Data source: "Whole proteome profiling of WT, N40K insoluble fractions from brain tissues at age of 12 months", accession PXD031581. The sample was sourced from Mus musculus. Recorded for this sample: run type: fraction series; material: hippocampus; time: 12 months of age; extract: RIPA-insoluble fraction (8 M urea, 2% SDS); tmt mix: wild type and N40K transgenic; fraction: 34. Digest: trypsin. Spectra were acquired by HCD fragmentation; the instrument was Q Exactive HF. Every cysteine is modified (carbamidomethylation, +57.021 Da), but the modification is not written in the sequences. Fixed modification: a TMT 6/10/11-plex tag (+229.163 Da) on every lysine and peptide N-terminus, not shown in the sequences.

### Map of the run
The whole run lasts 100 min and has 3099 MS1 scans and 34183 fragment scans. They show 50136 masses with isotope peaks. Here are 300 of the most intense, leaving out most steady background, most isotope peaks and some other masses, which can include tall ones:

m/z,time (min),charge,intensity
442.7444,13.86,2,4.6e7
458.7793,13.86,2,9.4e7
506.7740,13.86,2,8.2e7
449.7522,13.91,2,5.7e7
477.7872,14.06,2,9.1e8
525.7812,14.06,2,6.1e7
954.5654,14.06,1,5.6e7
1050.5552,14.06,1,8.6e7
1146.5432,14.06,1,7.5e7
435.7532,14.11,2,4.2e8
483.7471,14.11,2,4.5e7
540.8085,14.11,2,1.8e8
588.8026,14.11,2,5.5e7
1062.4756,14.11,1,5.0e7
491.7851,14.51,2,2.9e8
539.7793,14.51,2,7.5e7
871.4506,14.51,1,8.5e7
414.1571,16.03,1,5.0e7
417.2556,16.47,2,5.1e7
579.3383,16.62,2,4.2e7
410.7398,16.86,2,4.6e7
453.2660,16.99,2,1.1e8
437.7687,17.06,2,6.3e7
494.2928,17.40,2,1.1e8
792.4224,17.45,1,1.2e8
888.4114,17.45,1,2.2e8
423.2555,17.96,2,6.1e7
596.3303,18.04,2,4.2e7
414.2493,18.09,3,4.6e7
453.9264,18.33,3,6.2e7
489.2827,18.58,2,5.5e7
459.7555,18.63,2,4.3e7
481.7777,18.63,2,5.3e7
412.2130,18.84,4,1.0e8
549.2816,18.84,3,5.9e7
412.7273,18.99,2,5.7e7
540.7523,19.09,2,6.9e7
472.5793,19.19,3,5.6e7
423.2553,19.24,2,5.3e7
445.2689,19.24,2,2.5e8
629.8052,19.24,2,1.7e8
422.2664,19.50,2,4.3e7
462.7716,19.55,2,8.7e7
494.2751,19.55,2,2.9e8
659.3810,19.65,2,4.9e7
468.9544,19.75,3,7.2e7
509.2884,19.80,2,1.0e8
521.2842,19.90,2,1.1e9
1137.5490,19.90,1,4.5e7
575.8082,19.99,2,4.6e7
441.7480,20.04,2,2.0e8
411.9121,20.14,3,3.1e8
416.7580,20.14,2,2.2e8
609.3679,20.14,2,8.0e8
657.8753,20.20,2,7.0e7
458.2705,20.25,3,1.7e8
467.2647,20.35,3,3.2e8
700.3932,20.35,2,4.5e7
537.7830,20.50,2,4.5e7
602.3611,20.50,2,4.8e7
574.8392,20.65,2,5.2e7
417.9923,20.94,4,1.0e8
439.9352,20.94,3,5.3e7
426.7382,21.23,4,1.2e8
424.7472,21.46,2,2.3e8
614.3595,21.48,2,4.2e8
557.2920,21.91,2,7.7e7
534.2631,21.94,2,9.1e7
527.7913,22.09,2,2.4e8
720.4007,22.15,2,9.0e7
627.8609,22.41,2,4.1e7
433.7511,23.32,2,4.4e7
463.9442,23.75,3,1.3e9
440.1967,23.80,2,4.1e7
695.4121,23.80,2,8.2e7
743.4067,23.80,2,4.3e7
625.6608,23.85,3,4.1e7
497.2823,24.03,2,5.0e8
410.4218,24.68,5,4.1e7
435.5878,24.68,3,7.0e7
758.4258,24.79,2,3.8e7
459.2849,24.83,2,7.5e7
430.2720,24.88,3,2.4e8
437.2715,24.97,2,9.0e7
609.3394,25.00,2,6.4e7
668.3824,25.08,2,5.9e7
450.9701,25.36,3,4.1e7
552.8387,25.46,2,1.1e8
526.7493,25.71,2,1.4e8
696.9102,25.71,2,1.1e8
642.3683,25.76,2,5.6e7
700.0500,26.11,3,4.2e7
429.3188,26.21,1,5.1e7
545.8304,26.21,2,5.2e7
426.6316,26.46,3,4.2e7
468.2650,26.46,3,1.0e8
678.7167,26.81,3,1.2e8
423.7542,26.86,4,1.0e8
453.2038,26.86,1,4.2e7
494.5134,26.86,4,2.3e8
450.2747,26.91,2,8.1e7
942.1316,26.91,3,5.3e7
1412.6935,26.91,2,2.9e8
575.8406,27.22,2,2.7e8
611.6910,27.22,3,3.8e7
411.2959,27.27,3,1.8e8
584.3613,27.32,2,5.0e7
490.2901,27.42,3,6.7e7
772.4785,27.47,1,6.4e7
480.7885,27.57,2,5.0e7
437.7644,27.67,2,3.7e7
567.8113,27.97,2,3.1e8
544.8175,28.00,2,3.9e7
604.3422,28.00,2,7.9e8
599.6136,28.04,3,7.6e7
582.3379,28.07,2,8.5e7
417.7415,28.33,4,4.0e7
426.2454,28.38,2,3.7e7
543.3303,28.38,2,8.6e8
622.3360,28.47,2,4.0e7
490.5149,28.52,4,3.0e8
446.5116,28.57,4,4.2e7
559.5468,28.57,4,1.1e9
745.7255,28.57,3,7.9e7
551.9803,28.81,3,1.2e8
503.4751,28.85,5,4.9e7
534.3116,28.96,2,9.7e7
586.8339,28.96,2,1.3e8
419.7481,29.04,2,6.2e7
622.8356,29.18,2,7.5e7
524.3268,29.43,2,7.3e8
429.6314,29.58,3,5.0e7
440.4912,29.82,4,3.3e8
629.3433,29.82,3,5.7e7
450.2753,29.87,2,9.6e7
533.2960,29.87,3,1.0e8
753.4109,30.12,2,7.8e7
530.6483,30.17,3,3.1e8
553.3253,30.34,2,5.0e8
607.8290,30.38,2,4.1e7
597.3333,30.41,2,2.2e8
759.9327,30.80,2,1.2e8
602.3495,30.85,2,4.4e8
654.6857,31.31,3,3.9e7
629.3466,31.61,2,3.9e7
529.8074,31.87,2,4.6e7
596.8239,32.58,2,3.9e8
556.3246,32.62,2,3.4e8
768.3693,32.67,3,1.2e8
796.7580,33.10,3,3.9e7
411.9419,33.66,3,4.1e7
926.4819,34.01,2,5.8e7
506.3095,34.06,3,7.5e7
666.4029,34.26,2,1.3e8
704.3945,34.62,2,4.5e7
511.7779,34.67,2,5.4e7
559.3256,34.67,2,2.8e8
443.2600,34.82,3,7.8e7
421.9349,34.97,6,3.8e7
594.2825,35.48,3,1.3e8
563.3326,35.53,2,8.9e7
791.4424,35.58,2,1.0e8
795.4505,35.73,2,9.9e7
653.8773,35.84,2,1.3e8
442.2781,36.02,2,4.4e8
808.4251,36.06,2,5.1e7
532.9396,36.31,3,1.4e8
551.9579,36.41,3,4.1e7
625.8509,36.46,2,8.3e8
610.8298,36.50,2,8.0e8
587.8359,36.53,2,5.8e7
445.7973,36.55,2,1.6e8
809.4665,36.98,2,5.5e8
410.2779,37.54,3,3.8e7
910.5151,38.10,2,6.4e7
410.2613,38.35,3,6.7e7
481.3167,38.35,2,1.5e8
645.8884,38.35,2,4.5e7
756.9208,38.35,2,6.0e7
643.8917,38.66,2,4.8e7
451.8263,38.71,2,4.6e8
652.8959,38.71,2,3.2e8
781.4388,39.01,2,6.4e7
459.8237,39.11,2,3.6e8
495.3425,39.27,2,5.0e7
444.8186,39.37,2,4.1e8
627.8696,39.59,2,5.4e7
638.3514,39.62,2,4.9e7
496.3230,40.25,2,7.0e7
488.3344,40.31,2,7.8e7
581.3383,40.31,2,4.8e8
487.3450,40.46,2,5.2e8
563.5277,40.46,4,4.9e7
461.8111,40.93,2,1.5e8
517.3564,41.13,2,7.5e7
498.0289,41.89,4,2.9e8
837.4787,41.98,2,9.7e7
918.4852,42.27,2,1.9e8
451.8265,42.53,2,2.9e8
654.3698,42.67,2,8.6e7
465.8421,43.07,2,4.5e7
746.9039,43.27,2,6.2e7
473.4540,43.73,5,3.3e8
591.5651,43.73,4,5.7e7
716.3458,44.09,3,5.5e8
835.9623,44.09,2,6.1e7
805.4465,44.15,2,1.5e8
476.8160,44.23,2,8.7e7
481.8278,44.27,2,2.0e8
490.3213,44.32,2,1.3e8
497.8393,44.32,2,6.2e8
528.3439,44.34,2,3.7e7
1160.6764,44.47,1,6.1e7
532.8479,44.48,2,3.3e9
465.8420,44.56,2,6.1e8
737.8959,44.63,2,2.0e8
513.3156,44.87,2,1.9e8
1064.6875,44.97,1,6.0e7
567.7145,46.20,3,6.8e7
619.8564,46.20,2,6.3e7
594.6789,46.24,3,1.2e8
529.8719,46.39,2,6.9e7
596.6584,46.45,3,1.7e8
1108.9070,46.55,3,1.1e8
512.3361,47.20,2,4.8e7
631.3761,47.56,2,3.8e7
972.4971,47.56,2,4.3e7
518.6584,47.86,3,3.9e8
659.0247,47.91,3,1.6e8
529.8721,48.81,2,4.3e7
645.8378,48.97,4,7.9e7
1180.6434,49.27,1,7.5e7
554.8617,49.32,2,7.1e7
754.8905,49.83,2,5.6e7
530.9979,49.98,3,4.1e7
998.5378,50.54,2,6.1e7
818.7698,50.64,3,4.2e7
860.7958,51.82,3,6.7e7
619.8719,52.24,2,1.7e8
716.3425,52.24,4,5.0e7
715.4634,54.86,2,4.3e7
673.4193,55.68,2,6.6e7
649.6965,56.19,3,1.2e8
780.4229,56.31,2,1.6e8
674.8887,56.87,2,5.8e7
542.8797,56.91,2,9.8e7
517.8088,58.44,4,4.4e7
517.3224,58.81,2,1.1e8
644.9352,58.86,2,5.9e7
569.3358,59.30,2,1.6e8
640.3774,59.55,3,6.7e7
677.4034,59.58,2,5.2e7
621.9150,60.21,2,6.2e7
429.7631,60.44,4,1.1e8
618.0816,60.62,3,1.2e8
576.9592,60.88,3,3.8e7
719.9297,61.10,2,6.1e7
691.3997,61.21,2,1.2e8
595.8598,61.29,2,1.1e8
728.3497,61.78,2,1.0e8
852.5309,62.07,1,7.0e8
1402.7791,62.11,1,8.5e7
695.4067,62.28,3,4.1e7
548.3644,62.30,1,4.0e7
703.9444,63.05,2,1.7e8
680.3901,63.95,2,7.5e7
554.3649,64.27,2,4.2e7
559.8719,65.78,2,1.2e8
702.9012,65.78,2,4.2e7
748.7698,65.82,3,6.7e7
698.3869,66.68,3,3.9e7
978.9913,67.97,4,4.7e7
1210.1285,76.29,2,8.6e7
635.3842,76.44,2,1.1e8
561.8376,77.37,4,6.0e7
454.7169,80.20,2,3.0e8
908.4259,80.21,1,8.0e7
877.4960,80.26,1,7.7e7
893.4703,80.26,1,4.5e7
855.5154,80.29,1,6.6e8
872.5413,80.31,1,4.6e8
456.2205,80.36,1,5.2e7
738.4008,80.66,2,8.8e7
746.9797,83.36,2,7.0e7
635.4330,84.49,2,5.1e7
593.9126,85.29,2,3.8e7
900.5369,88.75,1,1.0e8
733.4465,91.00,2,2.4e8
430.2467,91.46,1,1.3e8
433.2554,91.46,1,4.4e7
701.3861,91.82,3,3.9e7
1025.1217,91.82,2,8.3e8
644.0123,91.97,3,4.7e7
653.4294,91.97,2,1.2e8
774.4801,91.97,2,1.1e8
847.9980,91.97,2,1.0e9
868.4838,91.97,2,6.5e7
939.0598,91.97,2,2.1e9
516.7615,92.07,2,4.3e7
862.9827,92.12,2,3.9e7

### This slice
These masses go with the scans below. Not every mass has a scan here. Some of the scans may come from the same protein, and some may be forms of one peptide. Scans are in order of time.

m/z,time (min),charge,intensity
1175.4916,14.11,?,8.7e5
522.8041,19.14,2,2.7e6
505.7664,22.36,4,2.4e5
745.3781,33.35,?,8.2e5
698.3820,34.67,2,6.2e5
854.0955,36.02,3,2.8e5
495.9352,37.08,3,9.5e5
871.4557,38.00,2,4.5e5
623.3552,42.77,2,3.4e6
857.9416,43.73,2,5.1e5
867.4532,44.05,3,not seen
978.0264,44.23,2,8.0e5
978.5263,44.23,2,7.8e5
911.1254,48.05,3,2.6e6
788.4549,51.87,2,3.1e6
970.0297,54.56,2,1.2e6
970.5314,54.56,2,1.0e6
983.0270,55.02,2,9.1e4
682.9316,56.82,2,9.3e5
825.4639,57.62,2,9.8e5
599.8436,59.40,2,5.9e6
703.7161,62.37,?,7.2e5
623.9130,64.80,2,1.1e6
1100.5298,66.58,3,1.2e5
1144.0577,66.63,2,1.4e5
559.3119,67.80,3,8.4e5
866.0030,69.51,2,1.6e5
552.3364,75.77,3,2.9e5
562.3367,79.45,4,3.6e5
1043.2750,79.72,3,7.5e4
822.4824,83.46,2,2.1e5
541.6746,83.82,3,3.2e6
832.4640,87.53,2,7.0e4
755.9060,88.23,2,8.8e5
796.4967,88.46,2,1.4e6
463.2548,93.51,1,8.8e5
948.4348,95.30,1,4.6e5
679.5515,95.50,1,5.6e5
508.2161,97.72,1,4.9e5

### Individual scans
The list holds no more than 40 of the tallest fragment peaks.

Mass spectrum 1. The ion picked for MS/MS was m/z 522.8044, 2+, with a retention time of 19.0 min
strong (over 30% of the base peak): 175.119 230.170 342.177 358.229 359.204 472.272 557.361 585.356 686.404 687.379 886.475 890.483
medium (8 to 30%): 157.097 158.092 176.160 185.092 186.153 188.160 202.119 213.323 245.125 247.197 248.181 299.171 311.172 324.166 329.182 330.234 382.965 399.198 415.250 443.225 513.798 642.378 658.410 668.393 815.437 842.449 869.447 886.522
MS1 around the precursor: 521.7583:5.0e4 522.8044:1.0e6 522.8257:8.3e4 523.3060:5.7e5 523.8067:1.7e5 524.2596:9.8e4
Identified fragments:
int. PS-CO: 157.097
y1-NH3+: 158.092
y1+: 175.119
int. PS: 185.092
cleaved tag: 230.170
y2-NH3+: 245.125
int. GGLT: 329.182
a1+: 330.234
y3-NH3+: 342.177
b1+: 358.229
y3+: 359.204
b2+: 415.250
y4-NH3+: 443.225
b3+: 472.272
parent-H2O++: 513.798
a4+: 557.361
b4+: 585.356
a5+: 658.410
b5-H2O+: 668.393
b5+: 686.404
y7+: 687.379
Peptide: QGGLTPSR - 99%
Source protein: Neuron navigator 1 (Nav1, Q8CH77)

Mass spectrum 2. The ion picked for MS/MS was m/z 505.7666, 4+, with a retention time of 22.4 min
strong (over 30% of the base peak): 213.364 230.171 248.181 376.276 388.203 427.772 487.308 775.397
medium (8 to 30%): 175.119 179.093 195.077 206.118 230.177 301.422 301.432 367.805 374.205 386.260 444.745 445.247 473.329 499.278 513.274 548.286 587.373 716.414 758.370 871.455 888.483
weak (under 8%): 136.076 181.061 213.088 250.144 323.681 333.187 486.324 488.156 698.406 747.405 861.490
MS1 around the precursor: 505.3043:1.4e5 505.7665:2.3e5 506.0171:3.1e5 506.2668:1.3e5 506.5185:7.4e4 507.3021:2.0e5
Identified fragments:
cleaved tag: 230.171
b3++: 323.681
y1+: 376.276
b4++: 388.203
b5++: 444.745
b5++ 13C: 445.247
y2-H2O+: 486.324
y2-NH3+: 487.308
b6++: 513.274
y3-CH4SO+: 587.373
y4-CH4SO+: 716.414
a4+: 747.405
b4-NH3+: 758.370
b4+: 775.397
b5-NH3+: 871.455
b5+: 888.483
Peptide: RMEELHSQEM[+15.9949]QK - 90%
Source protein: Splicing factor, proline- and glutamine-rich (Sfpq, Q8VIJ6)

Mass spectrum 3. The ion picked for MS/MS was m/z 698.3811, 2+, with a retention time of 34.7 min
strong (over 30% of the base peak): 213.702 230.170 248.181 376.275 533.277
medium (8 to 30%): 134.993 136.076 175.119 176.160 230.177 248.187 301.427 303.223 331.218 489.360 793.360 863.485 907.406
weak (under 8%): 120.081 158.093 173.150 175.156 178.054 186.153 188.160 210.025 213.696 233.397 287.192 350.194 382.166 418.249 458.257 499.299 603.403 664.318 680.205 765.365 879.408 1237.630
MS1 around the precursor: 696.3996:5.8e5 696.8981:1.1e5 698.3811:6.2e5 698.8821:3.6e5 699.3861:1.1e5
Identified fragments:
cleaved tag: 230.170
a1+: 303.223
b1+: 331.218
y1+: 376.275
b2+: 418.249
y2+: 489.360
b3+: 533.277
y3+: 603.403
b4+: 664.318
a5+: 765.365
b5+: 793.360
y5+: 863.485
a6+: 879.408
b6+: 907.406
Peptide: TSN[+0.9840]MENIK - 99%
Source protein: Histamine N-methyltransferase (Hnmt, Q91VF2)

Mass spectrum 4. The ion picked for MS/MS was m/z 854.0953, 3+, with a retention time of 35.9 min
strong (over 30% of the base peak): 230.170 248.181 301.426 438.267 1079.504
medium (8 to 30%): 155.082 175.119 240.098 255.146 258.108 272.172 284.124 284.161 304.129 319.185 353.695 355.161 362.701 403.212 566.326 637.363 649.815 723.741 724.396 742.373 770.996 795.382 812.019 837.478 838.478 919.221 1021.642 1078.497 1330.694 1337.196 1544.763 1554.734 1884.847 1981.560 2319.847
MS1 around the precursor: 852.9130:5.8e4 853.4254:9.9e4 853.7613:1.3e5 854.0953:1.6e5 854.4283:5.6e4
Identified fragments:
y1+: 175.119
cleaved tag: 230.170
int. GEA-H2O: 240.098
y2-NH3+: 255.146
int. GEA: 258.108
y2+: 272.172
int. PGE: 284.124
b4++: 319.185
b5-H2O++: 353.695
int. PGEA: 355.161
b5++: 362.701
y3+: 403.212
b2+: 438.267
b3+: 566.326
b4+: 637.363
b5+: 724.396
y7+: 795.382
b6+: 837.478
b6+ 13C: 838.478
y10+: 1078.497
y10+ 13C: 1079.504
Peptide: HAQASLTSAQQQPGEAYSAMPR as its M+2 isotope - 90%
Source protein: Angiomotin (Amot, Q8VHG2)

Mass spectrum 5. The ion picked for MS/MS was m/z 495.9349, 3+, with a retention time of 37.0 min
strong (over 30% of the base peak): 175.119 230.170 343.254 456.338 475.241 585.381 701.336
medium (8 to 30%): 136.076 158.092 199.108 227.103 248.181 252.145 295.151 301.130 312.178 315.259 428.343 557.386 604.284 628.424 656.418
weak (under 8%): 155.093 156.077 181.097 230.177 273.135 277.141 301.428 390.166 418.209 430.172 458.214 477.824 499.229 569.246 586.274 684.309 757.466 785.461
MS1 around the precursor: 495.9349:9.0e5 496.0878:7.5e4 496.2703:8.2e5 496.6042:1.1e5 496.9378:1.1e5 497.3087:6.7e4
Identified fragments:
Imm-Y: 136.076
y1-NH3+: 158.092
y1+: 175.119
int. EP-CO: 199.108
int. EP: 227.103
cleaved tag: 230.170
int. YH-CO: 273.135
y2-NH3+: 295.151
int. YH: 301.130
y2+: 312.178
a1+: 315.259
b1+: 343.254
int. PEY: 390.166
a2+: 428.343
int. EYH: 430.172
b2+: 456.338
y3-NH3+: 458.214
y3+: 475.241
a3+: 557.386
b3+: 585.381
y4-H2O+: 586.274
y4+: 604.284
a4+: 628.424
b4+: 656.418
y5-NH3+: 684.309
y5+: 701.336
a5+: 757.466
b5+: 785.461
Peptide: LLEAEPEYHR - 99%
Source protein: KICSTOR complex protein ITFG2 (Itfg2, Q91WI7)

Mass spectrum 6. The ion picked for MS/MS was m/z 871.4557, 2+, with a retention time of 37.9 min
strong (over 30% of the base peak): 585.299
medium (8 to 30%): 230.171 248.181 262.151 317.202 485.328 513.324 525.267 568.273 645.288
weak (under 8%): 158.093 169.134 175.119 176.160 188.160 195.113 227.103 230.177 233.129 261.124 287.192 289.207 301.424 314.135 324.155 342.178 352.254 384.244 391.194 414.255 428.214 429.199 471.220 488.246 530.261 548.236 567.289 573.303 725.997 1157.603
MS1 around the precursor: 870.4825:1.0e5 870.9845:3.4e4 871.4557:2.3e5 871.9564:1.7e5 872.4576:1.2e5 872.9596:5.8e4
Identified fragments:
y1-NH3+: 158.093
y1+: 175.119
int. PP: 195.113
int. PE: 227.103
cleaved tag: 230.171
int. PY-CO: 233.129
int. PY: 261.124
y2+: 262.151
a1+: 289.207
int. PES: 314.135
b1+: 317.202
int. PPE: 324.155
y3+: 391.194
b2+: 414.255
y4-NH3+: 471.220
a3+: 485.328
y4+: 488.246
b3+: 513.324
int. PPYTA: 530.261
int. PYTAD: 548.236
y5-H2O+: 567.289
y5-NH3+: 568.273
y5+: 585.299
int. PPYTAD: 645.288
b9+: 1157.603
Peptide: SPVPPYTADPPESR - 99%
Source protein: Striated muscle-specific serine/threonine-protein kinase (Speg, Q62407)

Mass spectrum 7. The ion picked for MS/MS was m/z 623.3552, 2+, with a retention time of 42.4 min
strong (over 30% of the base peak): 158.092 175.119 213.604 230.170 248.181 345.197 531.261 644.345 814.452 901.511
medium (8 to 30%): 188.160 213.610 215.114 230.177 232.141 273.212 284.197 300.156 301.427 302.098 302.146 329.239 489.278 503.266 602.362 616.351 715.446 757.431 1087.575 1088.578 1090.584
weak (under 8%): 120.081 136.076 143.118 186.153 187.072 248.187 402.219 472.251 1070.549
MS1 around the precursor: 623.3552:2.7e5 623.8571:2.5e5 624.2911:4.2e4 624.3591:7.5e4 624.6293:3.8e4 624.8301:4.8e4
Identified fragments:
y1-NH3+: 158.092
y1+: 175.119
int. GE: 187.072
y2-NH3+: 215.114
cleaved tag: 230.170
y2+: 232.141
int. IIG: 284.197
int. GEI: 300.156
y3-NH3+: 302.146
b1+: 345.197
b2+: 402.219
y5-NH3+: 472.251
y5+: 489.278
a3+: 503.266
b3+: 531.261
y6+: 602.362
a4+: 616.351
b4+: 644.345
y7+: 715.446
b5+: 757.431
b6+: 814.452
y9+: 901.511
Peptide: DGEIIGLSGR - 99%
Source protein: Tripeptidyl-peptidase 2 (Tpp2, Q64514)

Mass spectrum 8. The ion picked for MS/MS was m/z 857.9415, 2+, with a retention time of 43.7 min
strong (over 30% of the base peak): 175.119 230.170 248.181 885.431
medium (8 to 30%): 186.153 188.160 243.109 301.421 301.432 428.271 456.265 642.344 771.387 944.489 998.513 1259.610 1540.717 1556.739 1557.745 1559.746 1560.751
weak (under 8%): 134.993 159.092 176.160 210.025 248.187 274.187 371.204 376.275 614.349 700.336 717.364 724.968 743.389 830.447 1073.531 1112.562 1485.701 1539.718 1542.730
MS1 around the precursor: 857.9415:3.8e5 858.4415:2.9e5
Identified fragments:
Imm-W: 159.092
y1+: 175.119
cleaved tag: 230.170
int. NQ: 243.109
y2+: 274.187
y3-NH3+: 371.204
a2+: 428.271
b2+: 456.265
a3+: 614.349
b3+: 642.344
y6-NH3+: 700.336
y6+: 717.364
a4+: 743.389
b4+: 771.387
y7+: 830.447
b5+: 885.431
y8+: 944.489
b6+: 998.513
y9+: 1073.531
b7+: 1112.562
y10+: 1259.610
Peptide: PEWENLNQSNVR - 99%
Source protein: Solute carrier family 12 member 5 (Slc12a5, Q91V14)

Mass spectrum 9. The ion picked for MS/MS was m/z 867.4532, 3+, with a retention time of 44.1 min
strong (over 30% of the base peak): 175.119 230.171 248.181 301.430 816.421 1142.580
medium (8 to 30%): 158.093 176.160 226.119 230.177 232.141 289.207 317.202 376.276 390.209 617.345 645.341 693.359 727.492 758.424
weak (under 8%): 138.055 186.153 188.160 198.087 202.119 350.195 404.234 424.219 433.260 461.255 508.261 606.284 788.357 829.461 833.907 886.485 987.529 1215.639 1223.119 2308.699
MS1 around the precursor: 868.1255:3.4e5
Identified fragments:
y1-NH3+: 158.093
y1+: 175.119
int. PQ: 226.119
cleaved tag: 230.171
y2+: 232.141
a1+: 289.207
b1+: 317.202
y4+: 390.209
b2+: 404.234
int. PQTP: 424.219
a3+: 433.260
b3+: 461.255
y6+: 606.284
a5+: 617.345
b5+: 645.341
y13++: 693.359
b6+: 758.424
y8+: 816.421
b7+: 829.461
b8+: 886.485
b9+: 987.529
y11+: 1142.580
b11+: 1215.639
Peptide: SSGPSLAGTVESRPQTPLSEASGR - 99%
Source protein: Striated muscle-specific serine/threonine-protein kinase (Speg, Q62407)

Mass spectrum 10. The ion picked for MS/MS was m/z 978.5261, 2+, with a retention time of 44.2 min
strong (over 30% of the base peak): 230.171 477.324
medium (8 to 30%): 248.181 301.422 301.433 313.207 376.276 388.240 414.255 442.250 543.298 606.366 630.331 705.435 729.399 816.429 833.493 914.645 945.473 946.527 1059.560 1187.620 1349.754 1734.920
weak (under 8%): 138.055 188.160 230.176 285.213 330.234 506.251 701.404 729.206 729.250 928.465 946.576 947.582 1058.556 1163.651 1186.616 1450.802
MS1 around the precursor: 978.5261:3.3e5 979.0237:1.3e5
Identified fragments:
cleaved tag: 230.171
y1+: 376.276
b2-CH4SO+: 442.250
y2+: 477.324
b2+: 506.251
b3-CH4SO+: 543.298
y3+: 606.366
b4-CH4SO+: 630.331
y4+: 705.435
b5-CH4SO+: 729.399
b6-CH4SO+: 816.429
y5+: 833.493
b7-CH4SO+: 945.473
y6+: 946.576
y6+ 13C: 947.582
b8-CH4SO+: 1058.556
b8-CH4SO+ 13C: 1059.560
b9-CH4SO+: 1186.616
b9-CH4SO+ 13C: 1187.620
Peptide: M[+15.9949]ETSVSEIQVETK as its M+1 isotope - 99%
Source protein: A-kinase anchor protein 5 (Akap5, D3YVF0)

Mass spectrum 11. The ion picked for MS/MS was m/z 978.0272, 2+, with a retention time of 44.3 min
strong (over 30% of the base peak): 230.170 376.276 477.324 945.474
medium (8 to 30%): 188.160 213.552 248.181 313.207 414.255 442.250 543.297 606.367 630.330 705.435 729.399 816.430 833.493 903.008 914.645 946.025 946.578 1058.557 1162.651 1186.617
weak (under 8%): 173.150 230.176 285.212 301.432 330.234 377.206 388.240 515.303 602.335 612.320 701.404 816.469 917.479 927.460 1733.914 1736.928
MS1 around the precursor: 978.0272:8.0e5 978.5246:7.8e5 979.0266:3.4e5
Identified fragments:
cleaved tag: 230.170
y1+: 376.276
b1+: 377.206
b2-CH4SO+: 442.250
y2+: 477.324
b3-CH4SO+: 543.297
y3+: 606.367
b4-CH4SO+: 630.330
y4+: 705.435
b5-CH4SO+: 729.399
b6-CH4SO+: 816.430
y5-NH3+: 816.469
y5+: 833.493
b7-CH4SO+: 945.474
parent-CH4SO++: 946.025
y6+: 946.578
b8-CH4SO+: 1058.557
y8+: 1162.651
b9-CH4SO+: 1186.617
Peptide: M[+15.9949]ETSVSEIQVETK - 99%
Source protein: A-kinase anchor protein 5 (Akap5, D3YVF0)

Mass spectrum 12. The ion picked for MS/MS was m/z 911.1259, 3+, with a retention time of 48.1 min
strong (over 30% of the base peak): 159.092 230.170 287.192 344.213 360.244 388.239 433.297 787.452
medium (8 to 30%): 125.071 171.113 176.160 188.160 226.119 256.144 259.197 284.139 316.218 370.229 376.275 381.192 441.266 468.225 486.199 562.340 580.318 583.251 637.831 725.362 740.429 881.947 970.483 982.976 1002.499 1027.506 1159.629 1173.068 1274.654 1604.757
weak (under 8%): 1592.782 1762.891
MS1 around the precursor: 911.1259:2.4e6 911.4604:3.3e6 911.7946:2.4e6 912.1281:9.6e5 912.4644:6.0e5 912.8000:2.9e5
Identified fragments:
Imm-W: 159.092
int. GL: 171.113
int. PQ: 226.119
cleaved tag: 230.170
int. PW-CO: 256.144
a1+: 259.197
int. PW: 284.139
b1+: 287.192
a2+: 360.244
b2-H2O+: 370.229
y1+: 376.275
int. PPW: 381.192
b2+: 388.239
y2+: 433.297
int. PPWS: 468.225
int. PWSD: 486.199
y3+: 562.340
y8++: 580.318
int. PPWSD: 583.251
y9++: 637.831
y5+: 787.452
b7+: 970.483
b8+: 1027.506
y8+: 1159.629
y9+: 1274.654
Peptide: GTPPWSDGLTTDDSERPQEGK - 99%
Source protein: Rab-like protein 6 (Rabl6, Q5U3K5)

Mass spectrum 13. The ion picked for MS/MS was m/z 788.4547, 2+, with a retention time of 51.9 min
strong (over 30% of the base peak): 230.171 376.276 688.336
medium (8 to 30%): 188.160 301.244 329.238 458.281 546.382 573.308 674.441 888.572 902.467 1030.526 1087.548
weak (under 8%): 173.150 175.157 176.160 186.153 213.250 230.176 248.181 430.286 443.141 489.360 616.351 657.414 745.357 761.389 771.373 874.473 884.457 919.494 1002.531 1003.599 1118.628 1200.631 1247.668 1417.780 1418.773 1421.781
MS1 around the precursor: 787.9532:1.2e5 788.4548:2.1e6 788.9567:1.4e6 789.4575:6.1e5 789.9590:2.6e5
Identified fragments:
cleaved tag: 230.171
a1+: 301.244
b1+: 329.238
y1+: 376.276
a2+: 430.286
b2+: 458.281
y2+: 489.360
y3+: 546.382
b3+: 573.308
y4-NH3+: 657.414
y4+: 674.441
b4+: 688.336
b5-H2O+: 771.373
a6+: 874.473
b6-H2O+: 884.457
y6+: 888.572
b6+: 902.467
a7+: 1002.531
y7+: 1003.599
b7+: 1030.526
b8+: 1087.548
y8+: 1118.628
b9+: 1200.631
y9+: 1247.668
Peptide: VEDDTLQGLK - 99%
Source protein: Very long-chain specific acyl-CoA dehydrogenase, mitochondrial (Acadvl, P50544)

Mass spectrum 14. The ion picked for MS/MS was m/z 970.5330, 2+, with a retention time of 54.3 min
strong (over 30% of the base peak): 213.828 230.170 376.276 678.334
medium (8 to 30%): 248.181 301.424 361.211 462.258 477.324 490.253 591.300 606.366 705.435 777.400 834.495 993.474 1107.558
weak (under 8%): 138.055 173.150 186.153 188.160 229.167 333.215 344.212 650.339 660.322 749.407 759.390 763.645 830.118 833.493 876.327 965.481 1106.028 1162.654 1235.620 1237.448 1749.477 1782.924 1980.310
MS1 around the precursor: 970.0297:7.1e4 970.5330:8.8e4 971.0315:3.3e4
Identified fragments:
cleaved tag: 230.170
a1+: 333.215
b1+: 361.211
y1+: 376.276
a2+: 462.258
y2+: 477.324
b2+: 490.253
b3+: 591.300
y3+: 606.366
a4+: 650.339
b4-H2O+: 660.322
b4+: 678.334
y4+: 705.435
a5+: 749.407
b5-H2O+: 759.390
b5+: 777.400
y5+: 833.493
y5+ 13C: 834.495
a7+: 965.481
b7+: 993.474
y8+: 1162.654
Peptide: METSVSEIQVETK as its M+1 isotope - 99%
Source protein: A-kinase anchor protein 5 (Akap5, D3YVF0)

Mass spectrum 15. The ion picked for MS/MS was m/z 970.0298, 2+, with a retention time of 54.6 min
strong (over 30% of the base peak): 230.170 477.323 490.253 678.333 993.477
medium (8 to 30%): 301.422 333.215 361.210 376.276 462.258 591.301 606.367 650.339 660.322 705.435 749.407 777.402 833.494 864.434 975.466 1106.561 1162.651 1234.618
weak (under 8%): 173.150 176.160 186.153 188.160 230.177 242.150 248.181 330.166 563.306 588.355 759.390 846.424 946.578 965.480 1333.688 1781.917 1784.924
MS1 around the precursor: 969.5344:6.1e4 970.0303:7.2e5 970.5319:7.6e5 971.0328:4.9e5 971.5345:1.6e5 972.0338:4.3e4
Compared with scan 11, the neutral mass is about 15.99 Da lighter. Recurring here: that scan's y1+, y2+, y3+, y4+, y5+, y6+ and y8+. Moved by the same mass: scan 11's b1+ to 361.210.
Identified fragments:
cleaved tag: 230.170
int. IQ: 242.150
int. SEI: 330.166
a1+: 333.215
b1+: 361.210
y1+: 376.276
a2+: 462.258
y2+: 477.323
b2+: 490.253
a3+: 563.306
y3-H2O+: 588.355
b3+: 591.301
y3+: 606.367
a4+: 650.339
b4-H2O+: 660.322
b4+: 678.333
y4+: 705.435
a5+: 749.407
b5-H2O+: 759.390
b5+: 777.402
y5+: 833.494
b6-H2O+: 846.424
b6+: 864.434
y6+: 946.578
a7+: 965.480
b7-H2O+: 975.466
b7+: 993.477
b8+: 1106.561
y8+: 1162.651
b9+: 1234.618
b10+: 1333.688
Peptide: METSVSEIQVETK - 99%
Source protein: A-kinase anchor protein 5 (Akap5, D3YVF0)

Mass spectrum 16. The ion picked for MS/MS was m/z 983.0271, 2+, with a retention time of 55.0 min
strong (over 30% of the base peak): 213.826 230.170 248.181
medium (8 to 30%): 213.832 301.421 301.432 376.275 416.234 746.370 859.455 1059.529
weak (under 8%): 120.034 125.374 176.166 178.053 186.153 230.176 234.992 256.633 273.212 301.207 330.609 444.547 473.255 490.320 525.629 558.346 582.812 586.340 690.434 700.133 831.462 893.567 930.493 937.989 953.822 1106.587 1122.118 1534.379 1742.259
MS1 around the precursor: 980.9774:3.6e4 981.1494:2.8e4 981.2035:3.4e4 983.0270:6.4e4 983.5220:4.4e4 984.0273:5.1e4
Identified fragments:
cleaved tag: 230.170
a1+: 273.212
b1+: 301.207
y1+: 376.275
b2+: 416.234
b3+: 473.255
y2+: 490.320
a4+: 558.346
b4+: 586.340
y4+: 690.434
b5+: 746.370
a6+: 831.462
b6+: 859.455
b7+: 930.493
b8+: 1059.529
y8+: 1106.587
Peptide: ADGLCLAESETVNK - 99%
Source protein: Ankyrin repeat and LEM domain-containing protein 2 (Ankle2, Q6P1H6)

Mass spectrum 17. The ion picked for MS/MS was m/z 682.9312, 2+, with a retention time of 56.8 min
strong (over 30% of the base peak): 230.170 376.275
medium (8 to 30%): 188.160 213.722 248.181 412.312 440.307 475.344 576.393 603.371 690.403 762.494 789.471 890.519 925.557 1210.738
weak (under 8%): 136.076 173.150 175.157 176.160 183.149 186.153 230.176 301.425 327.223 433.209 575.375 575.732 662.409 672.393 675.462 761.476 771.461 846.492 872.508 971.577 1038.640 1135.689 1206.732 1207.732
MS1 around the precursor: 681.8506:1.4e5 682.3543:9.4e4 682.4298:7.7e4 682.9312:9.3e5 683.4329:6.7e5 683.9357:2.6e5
Identified fragments:
Imm-Y: 136.076
cleaved tag: 230.170
b1+: 327.223
y1+: 376.275
a2+: 412.312
b2+: 440.307
y2+: 475.344
a3+: 575.375
y3+: 576.393
b3+: 603.371
a4+: 662.409
b4-H2O+: 672.393
y4+: 675.462
b4+: 690.403
a5+: 761.476
y5+: 762.494
b5-H2O+: 771.461
b5+: 789.471
b6-H2O+: 872.508
b6+: 890.519
y6+: 925.557
b7-H2O+: 971.577
y7+: 1038.640
Peptide: PLYSVTVK - 99%
Source protein: Ubiquitin carboxyl-terminal hydrolase 14 (Usp14, Q9JMA1)

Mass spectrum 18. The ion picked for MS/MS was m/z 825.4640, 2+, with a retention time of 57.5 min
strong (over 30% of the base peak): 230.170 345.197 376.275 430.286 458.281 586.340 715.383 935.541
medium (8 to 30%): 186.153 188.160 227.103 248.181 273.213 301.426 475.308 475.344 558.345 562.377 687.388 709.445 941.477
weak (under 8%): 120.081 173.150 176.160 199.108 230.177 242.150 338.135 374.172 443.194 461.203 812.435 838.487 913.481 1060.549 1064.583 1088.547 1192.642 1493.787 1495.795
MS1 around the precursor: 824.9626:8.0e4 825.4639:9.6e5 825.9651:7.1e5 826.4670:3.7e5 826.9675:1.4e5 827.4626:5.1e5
Identified fragments:
Imm-F: 120.081
int. EP-CO: 199.108
int. EP: 227.103
cleaved tag: 230.170
int. LQ: 242.150
b1+: 345.197
int. PEF: 374.172
y1+: 376.275
a2+: 430.286
b2+: 458.281
int. PEFS: 461.203
y2+: 475.344
a3+: 558.345
y3+: 562.377
b3+: 586.340
a4+: 687.388
y4+: 709.445
b4+: 715.383
b5+: 812.435
y5+: 838.487
a6+: 913.481
y6+: 935.541
b6+: 941.477
a7+: 1060.549
y7+: 1064.583
b7+: 1088.547
y8+: 1192.642
Peptide: DLQEPEFSVK - 99%
Source protein: Histamine N-methyltransferase (Hnmt, Q91VF2)

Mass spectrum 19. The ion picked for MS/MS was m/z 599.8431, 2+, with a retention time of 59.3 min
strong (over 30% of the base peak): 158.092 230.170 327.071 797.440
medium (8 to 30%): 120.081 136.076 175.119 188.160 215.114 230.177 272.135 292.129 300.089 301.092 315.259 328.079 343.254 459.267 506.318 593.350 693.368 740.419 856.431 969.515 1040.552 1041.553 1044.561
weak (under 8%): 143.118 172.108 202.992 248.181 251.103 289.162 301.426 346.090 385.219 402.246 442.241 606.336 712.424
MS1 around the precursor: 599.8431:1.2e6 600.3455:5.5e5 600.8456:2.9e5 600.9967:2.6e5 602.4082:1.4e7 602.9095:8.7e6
Identified fragments:
Imm-F: 120.081
Imm-Y: 136.076
y1-NH3+: 158.092
y1+: 175.119
y2-NH3+: 215.114
cleaved tag: 230.170
int. YS: 251.103
y3-NH3+: 272.135
y3+: 289.162
int. SFG: 292.129
a1+: 315.259
b1+: 343.254
y4-NH3+: 385.219
y4+: 402.246
y5-NH3+: 442.241
y5+: 459.267
b2+: 506.318
b3+: 593.350
y6+: 606.336
y7+: 693.368
a4+: 712.424
b4+: 740.419
b5+: 797.440
y8+: 856.431
Peptide: IYSFGLGGR - 99%
Source protein: Sortilin (Sort1, Q6PHU5)

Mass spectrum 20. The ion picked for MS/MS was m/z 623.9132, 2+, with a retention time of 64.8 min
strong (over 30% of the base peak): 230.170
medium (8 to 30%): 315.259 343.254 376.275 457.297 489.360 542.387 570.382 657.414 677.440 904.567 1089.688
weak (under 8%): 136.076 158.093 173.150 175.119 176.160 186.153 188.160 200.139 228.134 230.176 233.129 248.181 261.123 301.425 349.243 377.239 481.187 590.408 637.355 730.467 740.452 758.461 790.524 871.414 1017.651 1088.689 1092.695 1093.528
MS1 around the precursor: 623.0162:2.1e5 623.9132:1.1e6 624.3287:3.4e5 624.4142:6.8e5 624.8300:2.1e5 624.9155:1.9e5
Identified fragments:
int. NL-CO: 200.139
int. NL: 228.134
cleaved tag: 230.170
a1+: 315.259
b1+: 343.254
y1+: 376.275
b2+: 457.297
y2+: 489.360
a3+: 542.387
b3+: 570.382
y3+: 590.408
b4+: 657.414
y4+: 677.440
a5+: 730.467
b5-H2O+: 740.452
b5+: 758.461
y5+: 790.524
y6+: 904.567
Peptide: INLSTLK - 99%
Source protein: MKIAA4127 protein (Bltp3a, Q570Z6)

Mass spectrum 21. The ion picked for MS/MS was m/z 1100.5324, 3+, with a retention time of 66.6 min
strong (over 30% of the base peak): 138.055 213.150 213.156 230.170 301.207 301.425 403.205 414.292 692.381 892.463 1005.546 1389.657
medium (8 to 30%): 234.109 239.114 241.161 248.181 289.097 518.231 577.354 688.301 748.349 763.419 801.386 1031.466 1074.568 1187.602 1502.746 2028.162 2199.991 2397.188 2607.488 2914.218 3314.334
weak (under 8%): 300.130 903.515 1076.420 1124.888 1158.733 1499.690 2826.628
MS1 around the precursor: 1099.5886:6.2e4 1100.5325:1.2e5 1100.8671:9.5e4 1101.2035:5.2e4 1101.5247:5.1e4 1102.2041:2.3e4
Identified fragments:
cleaved tag: 230.170
b1+: 301.207
y3+: 403.205
b2+: 414.292
y4+: 518.231
b3+: 577.354
y6-CH4SO+: 688.301
b4+: 692.381
b5+: 763.419
y7-CH4SO+: 801.386
b6+: 892.463
b7+: 1005.546
y18-H2O++: 1031.466
b8-H2O+: 1074.568
y11-CH4SO+: 1187.602
y13-CH4SO+: 1389.657
y14-CH4SO+: 1502.746
Peptide: ALYDAELSQM[+15.9949]QTHISDTSVVLSM[+15.9949]DNNR - 90%
Source protein: Keratin, type II cytoskeletal 6A (KRT6A, P02538, Homo sapiens) (or a close relative), a common contaminant

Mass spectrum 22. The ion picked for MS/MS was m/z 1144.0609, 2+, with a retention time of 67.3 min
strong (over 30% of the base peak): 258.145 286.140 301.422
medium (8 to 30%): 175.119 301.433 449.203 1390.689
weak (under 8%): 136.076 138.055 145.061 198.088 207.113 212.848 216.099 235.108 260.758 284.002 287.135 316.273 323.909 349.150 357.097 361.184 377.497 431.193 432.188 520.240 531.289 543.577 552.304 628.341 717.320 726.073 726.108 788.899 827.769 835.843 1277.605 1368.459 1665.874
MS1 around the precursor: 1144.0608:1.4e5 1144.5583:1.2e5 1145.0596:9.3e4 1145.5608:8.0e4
Identified fragments: nothing assigned
Peptide: no reliable match

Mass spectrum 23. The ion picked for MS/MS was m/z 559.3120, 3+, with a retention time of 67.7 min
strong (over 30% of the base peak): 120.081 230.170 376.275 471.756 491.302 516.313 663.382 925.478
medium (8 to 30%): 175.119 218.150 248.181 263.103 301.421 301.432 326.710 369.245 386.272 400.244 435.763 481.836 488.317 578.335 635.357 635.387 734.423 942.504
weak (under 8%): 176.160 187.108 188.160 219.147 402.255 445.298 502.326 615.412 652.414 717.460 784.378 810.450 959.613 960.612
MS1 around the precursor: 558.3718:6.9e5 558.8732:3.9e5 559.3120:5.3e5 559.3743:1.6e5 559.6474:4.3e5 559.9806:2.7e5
Identified fragments:
Imm-F: 120.081
cleaved tag: 230.170
int. FD: 263.103
y1+: 376.275
b1+: 386.272
b5++: 471.756
y2+: 491.302
b2-NH3+: 516.313
y3+: 578.335
y4+: 635.357
a3+: 652.414
b3-NH3+: 663.382
y5+: 734.423
b4-NH3+: 810.450
b5-NH3+: 925.478
b5+: 942.504
Peptide: RFFFDVGSN[+0.9840]K - 99%
Source protein: Transcriptional activator protein Pur-alpha (Pura, P42669)

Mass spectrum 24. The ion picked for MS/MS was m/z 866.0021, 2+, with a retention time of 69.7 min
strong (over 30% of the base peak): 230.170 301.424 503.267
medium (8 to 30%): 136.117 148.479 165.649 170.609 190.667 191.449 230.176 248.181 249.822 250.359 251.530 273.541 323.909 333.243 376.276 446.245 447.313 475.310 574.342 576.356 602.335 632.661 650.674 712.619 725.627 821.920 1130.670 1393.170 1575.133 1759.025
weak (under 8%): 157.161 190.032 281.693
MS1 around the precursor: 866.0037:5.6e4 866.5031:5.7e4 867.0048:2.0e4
Identified fragments:
cleaved tag: 230.170
y1+: 376.276
b2+: 446.245
y2+: 447.313
b3+: 503.267
a4+: 574.342
y3+: 576.356
b4+: 602.335
Peptide: SEGVPTILEEAK - 99%
Source protein: Protein diaphanous homolog 1 (Diaph1, O08808)

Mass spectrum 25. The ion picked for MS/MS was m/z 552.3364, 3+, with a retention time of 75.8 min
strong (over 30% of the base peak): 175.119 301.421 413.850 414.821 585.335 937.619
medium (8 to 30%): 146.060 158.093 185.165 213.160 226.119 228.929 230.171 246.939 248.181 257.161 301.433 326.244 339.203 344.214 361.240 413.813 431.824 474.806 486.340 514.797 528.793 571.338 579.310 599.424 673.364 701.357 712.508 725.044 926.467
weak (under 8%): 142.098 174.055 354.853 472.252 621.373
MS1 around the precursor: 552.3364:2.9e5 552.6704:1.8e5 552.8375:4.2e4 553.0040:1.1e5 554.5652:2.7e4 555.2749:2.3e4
Identified fragments:
y1-NH3+: 158.093
y1+: 175.119
cleaved tag: 230.171
y2-NH3+: 257.161
int. LLV: 326.244
int. PQL: 339.203
b1+: 344.214
b5++: 472.252
y4+: 486.340
b6++: 528.793
b7++: 585.335
y5+: 599.424
b3-NH3+: 701.357
y6+: 712.508
b5-NH3+: 926.467
y8+: 937.619
Peptide: NW[+31.9898]RPQLLVLVR - 90%
Source protein: Solute carrier family 12 member 5 (Slc12a5, Q91V14)

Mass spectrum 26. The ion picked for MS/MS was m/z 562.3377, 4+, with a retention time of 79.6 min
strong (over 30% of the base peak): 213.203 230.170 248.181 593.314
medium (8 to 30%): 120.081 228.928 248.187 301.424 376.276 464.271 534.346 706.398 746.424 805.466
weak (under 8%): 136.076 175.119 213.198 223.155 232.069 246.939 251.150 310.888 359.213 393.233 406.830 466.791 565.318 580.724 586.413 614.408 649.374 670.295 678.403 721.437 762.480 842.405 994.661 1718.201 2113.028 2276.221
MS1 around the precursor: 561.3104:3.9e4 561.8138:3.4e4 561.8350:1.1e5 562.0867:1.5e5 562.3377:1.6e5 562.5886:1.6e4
Identified fragments: nothing assigned
Peptide: unknown

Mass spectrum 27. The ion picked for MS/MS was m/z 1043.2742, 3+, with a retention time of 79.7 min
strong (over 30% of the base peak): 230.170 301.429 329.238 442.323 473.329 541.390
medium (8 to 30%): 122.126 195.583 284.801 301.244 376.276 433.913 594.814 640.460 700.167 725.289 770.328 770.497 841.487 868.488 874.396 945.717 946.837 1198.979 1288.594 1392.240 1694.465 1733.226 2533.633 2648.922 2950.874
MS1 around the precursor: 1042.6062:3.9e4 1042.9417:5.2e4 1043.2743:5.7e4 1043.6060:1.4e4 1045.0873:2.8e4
Identified fragments:
cleaved tag: 230.170
a1+: 301.244
b1+: 329.238
y1+: 376.276
b2+: 442.323
y2+: 473.329
b3+: 541.390
b4+: 640.460
y5+: 770.497
Peptide: VIVVGNPANTNCLTASKSAPSIPK as its M+2 isotope - 85%
Source protein: Malate dehydrogenase, cytoplasmic (Mdh1, P14152)

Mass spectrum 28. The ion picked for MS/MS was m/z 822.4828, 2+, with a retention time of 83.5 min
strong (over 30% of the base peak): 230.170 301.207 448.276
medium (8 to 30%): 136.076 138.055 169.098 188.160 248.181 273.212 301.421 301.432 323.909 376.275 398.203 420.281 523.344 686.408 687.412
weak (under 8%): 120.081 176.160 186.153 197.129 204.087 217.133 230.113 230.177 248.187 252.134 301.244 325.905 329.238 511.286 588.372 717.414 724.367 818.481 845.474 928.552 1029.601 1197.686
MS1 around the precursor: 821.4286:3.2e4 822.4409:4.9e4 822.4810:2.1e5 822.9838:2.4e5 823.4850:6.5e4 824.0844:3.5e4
Identified fragments:
Imm-F: 120.081
Imm-Y: 136.076
cleaved tag: 230.170
a1+: 273.212
b1+: 301.207
y1+: 376.275
int. PATQ: 398.203
a2+: 420.281
b2+: 448.276
int. PATQI: 511.286
y2+: 523.344
y3+: 686.408
b5+: 717.414
b6+: 845.474
Peptide: AFPATQIYFK - 99%
Source protein: Netrin receptor UNC5B (Unc5b, Q8K1S3)

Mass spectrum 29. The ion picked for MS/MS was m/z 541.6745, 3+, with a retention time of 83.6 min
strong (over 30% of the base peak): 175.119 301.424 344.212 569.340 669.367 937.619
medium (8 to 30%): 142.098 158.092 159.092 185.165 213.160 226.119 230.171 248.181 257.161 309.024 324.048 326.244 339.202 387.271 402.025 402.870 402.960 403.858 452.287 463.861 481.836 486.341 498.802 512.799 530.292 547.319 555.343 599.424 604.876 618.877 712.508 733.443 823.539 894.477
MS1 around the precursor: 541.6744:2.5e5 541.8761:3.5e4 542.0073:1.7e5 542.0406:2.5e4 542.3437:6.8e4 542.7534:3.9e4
Against scan 25, this peptide measures about 31.99 Da lighter. Recurring here: scan 25's b1+, y1+, y4+, y5+, y6+ and y8+. Shifted by that mass, divided by the ion's charge: scan 25's b6++ to 512.799, b7++ to 569.340.
Identified fragments:
y1-NH3+: 158.092
Imm-W: 159.092
y1+: 175.119
int. LV-CO: 185.165
int. LV: 213.160
int. PQ: 226.119
cleaved tag: 230.171
y2-NH3+: 257.161
int. LLV: 326.244
int. PQL: 339.202
b1+: 344.212
y3+: 387.271
int. PQLL: 452.287
y4+: 486.341
b6++: 512.799
b2+: 530.292
b7++: 569.340
y5+: 599.424
b8++: 618.877
b3-NH3+: 669.367
y6+: 712.508
y7-NH3+: 823.539
b5-NH3+: 894.477
y8+: 937.619
Peptide: NWRPQLLVLVR - 99%
Source protein: Solute carrier family 12 member 5 (Slc12a5, Q91V14)

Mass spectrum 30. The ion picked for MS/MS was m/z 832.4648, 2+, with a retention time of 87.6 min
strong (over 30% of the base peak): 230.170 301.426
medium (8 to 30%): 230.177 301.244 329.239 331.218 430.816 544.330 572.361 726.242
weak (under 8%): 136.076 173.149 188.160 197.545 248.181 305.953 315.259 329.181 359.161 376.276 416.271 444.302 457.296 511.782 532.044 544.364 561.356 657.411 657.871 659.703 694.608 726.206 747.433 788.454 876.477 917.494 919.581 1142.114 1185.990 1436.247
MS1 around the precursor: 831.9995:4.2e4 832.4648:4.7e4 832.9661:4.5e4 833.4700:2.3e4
Identified fragments:
cleaved tag: 230.170
a1+: 301.244
int. SQL: 329.181
b1+: 329.239
y1+: 376.276
b2+: 416.271
b3+: 544.330
y3+: 561.356
b4+: 657.411
y4+: 747.433
b5+: 788.454
y5+: 876.477
b6+: 917.494
Peptide: VSQLMEWANK - 99%
Source protein: Dolichyl-diphosphooligosaccharide--protein glycosyltransferase subunit MAGT1 (Magt1, Q9CQY5)

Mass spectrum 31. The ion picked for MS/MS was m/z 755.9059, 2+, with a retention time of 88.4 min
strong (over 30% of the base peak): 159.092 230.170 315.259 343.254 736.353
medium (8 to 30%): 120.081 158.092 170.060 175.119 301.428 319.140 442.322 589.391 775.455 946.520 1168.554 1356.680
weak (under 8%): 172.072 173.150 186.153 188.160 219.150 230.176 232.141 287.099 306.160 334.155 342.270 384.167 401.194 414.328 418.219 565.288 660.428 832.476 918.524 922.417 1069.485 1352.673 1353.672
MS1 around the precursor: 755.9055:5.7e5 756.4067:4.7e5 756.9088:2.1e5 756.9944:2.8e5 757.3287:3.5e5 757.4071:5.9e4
Identified fragments:
Imm-F: 120.081
y1-NH3+: 158.092
Imm-W: 159.092
int. GN: 172.072
y1+: 175.119
cleaved tag: 230.170
y2+: 232.141
int. DGN: 287.099
int. FW-CO: 306.160
a1+: 315.259
int. GNF: 319.140
int. FW: 334.155
b1+: 343.254
y3-NH3+: 401.194
a2+: 414.328
y3+: 418.219
b2+: 442.322
y4+: 565.288
b3+: 589.391
b4+: 660.428
y6+: 736.353
b5+: 775.455
b6+: 832.476
a7+: 918.524
y8+: 922.417
b7+: 946.520
y9+: 1069.485
y10+: 1168.554
Peptide: IVFADGNFWGR - 99%
Source protein: Ornithine aminotransferase, mitochondrial (Oat, P29758)

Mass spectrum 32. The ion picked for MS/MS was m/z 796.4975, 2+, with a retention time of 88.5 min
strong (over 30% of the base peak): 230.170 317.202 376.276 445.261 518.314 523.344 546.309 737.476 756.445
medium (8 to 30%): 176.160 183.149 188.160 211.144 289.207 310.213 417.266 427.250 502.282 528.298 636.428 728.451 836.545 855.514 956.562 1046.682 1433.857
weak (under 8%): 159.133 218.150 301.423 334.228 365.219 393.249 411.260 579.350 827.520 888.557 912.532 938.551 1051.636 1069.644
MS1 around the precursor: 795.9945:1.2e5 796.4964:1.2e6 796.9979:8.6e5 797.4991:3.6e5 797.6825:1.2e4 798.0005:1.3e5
Identified fragments:
int. PL-CO: 183.149
int. PL: 211.144
cleaved tag: 230.170
a1+: 289.207
int. PLV: 310.213
b1+: 317.202
y1+: 376.276
int. TPLV: 411.260
a2+: 417.266
b2-H2O+: 427.250
b2+: 445.261
a3+: 518.314
y2+: 523.344
b3-H2O+: 528.298
b3+: 546.309
y3+: 636.428
a5+: 728.451
y4+: 737.476
b5+: 756.445
a6+: 827.520
y5+: 836.545
b6+: 855.514
b7-H2O+: 938.551
b7+: 956.562
y7+: 1046.682
b8-H2O+: 1051.636
b8+: 1069.644
Peptide: SQTPLVTLFK - 99%
Source protein: Pro-opiomelanocortin (Pomc, P01193)

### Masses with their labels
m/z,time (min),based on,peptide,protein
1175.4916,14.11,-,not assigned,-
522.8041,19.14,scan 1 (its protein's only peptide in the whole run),QGGLTPSR,Nav1 (rests on one peptide)
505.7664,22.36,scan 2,RMEELHSQEM[+15.9949]QK,Sfpq
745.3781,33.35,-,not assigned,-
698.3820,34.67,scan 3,TSN[+0.9840]MENIK,Hnmt
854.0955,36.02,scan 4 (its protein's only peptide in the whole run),HAQASLTSAQQQPGEAYSAMPR as its M+2 isotope,Amot (rests on one peptide)
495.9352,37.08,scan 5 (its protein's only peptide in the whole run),LLEAEPEYHR,Itfg2 (rests on one peptide)
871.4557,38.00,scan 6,SPVPPYTADPPESR,Speg
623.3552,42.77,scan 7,DGEIIGLSGR,Tpp2
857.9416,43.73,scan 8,PEWENLNQSNVR,Slc12a5
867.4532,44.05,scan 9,SSGPSLAGTVESRPQTPLSEASGR,Speg
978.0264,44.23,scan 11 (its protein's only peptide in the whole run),M[+15.9949]ETSVSEIQVETK,Akap5 (rests on one peptide)
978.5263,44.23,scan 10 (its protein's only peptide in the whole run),M[+15.9949]ETSVSEIQVETK as its M+1 isotope,Akap5 (rests on one peptide)
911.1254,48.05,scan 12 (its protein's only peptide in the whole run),GTPPWSDGLTTDDSERPQEGK,Rabl6 (rests on one peptide)
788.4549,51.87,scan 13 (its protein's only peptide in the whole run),VEDDTLQGLK,Acadvl (rests on one peptide)
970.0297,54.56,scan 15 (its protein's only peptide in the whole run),METSVSEIQVETK,Akap5 (rests on one peptide)
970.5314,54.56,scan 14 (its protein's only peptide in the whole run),METSVSEIQVETK as its M+1 isotope,Akap5 (rests on one peptide)
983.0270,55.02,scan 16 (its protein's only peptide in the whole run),ADGLCLAESETVNK,Ankle2 (rests on one peptide)
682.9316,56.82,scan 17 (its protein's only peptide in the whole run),PLYSVTVK,Usp14 (rests on one peptide)
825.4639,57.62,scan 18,DLQEPEFSVK,Hnmt
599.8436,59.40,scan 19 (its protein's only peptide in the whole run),IYSFGLGGR,Sort1 (rests on one peptide)
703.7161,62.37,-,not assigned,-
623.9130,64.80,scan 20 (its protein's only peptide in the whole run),INLSTLK,Bltp3a (rests on one peptide)
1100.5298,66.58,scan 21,ALYDAELSQM[+15.9949]QTHISDTSVVLSM[+15.9949]DNNR,"KRT6A of Homo sapiens (or a close relative), a contaminant"
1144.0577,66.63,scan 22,not assigned,-
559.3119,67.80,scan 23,RFFFDVGSN[+0.9840]K,Pura
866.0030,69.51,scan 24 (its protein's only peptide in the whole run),SEGVPTILEEAK,Diaph1 (rests on one peptide)
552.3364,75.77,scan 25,NW[+31.9898]RPQLLVLVR,Slc12a5
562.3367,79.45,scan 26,not assigned,-
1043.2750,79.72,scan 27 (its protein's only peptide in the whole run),VIVVGNPANTNCLTASKSAPSIPK as its M+2 isotope,Mdh1 (rests on one peptide)
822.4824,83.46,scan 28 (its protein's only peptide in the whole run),AFPATQIYFK,Unc5b (rests on one peptide)
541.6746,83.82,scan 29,NWRPQLLVLVR,Slc12a5
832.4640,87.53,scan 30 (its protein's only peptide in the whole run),VSQLMEWANK,Magt1 (rests on one peptide)
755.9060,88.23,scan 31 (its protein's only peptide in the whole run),IVFADGNFWGR,Oat (rests on one peptide)
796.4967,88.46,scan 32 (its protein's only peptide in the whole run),SQTPLVTLFK,Pomc (rests on one peptide)
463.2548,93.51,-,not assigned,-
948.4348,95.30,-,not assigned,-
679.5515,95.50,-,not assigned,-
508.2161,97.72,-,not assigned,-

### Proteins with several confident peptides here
- Scans 3 and 18: 2 peptides of Histamine N-methyltransferase (Hnmt, Q91VF2). These scans cover residues 105-112 and 266-275 of its 295 residues.
- Scans 6 and 9: 2 peptides of Striated muscle-specific serine/threonine-protein kinase (Speg, Q62407). These scans cover residues 364-387 and 614-627 of its 3262 residues.
- Scans 8, 25 and 29: 2 peptides of Solute carrier family 12 member 5 (Slc12a5, Q91V14). These scans cover residues 692-702 and 1059-1070 of its 1138 residues.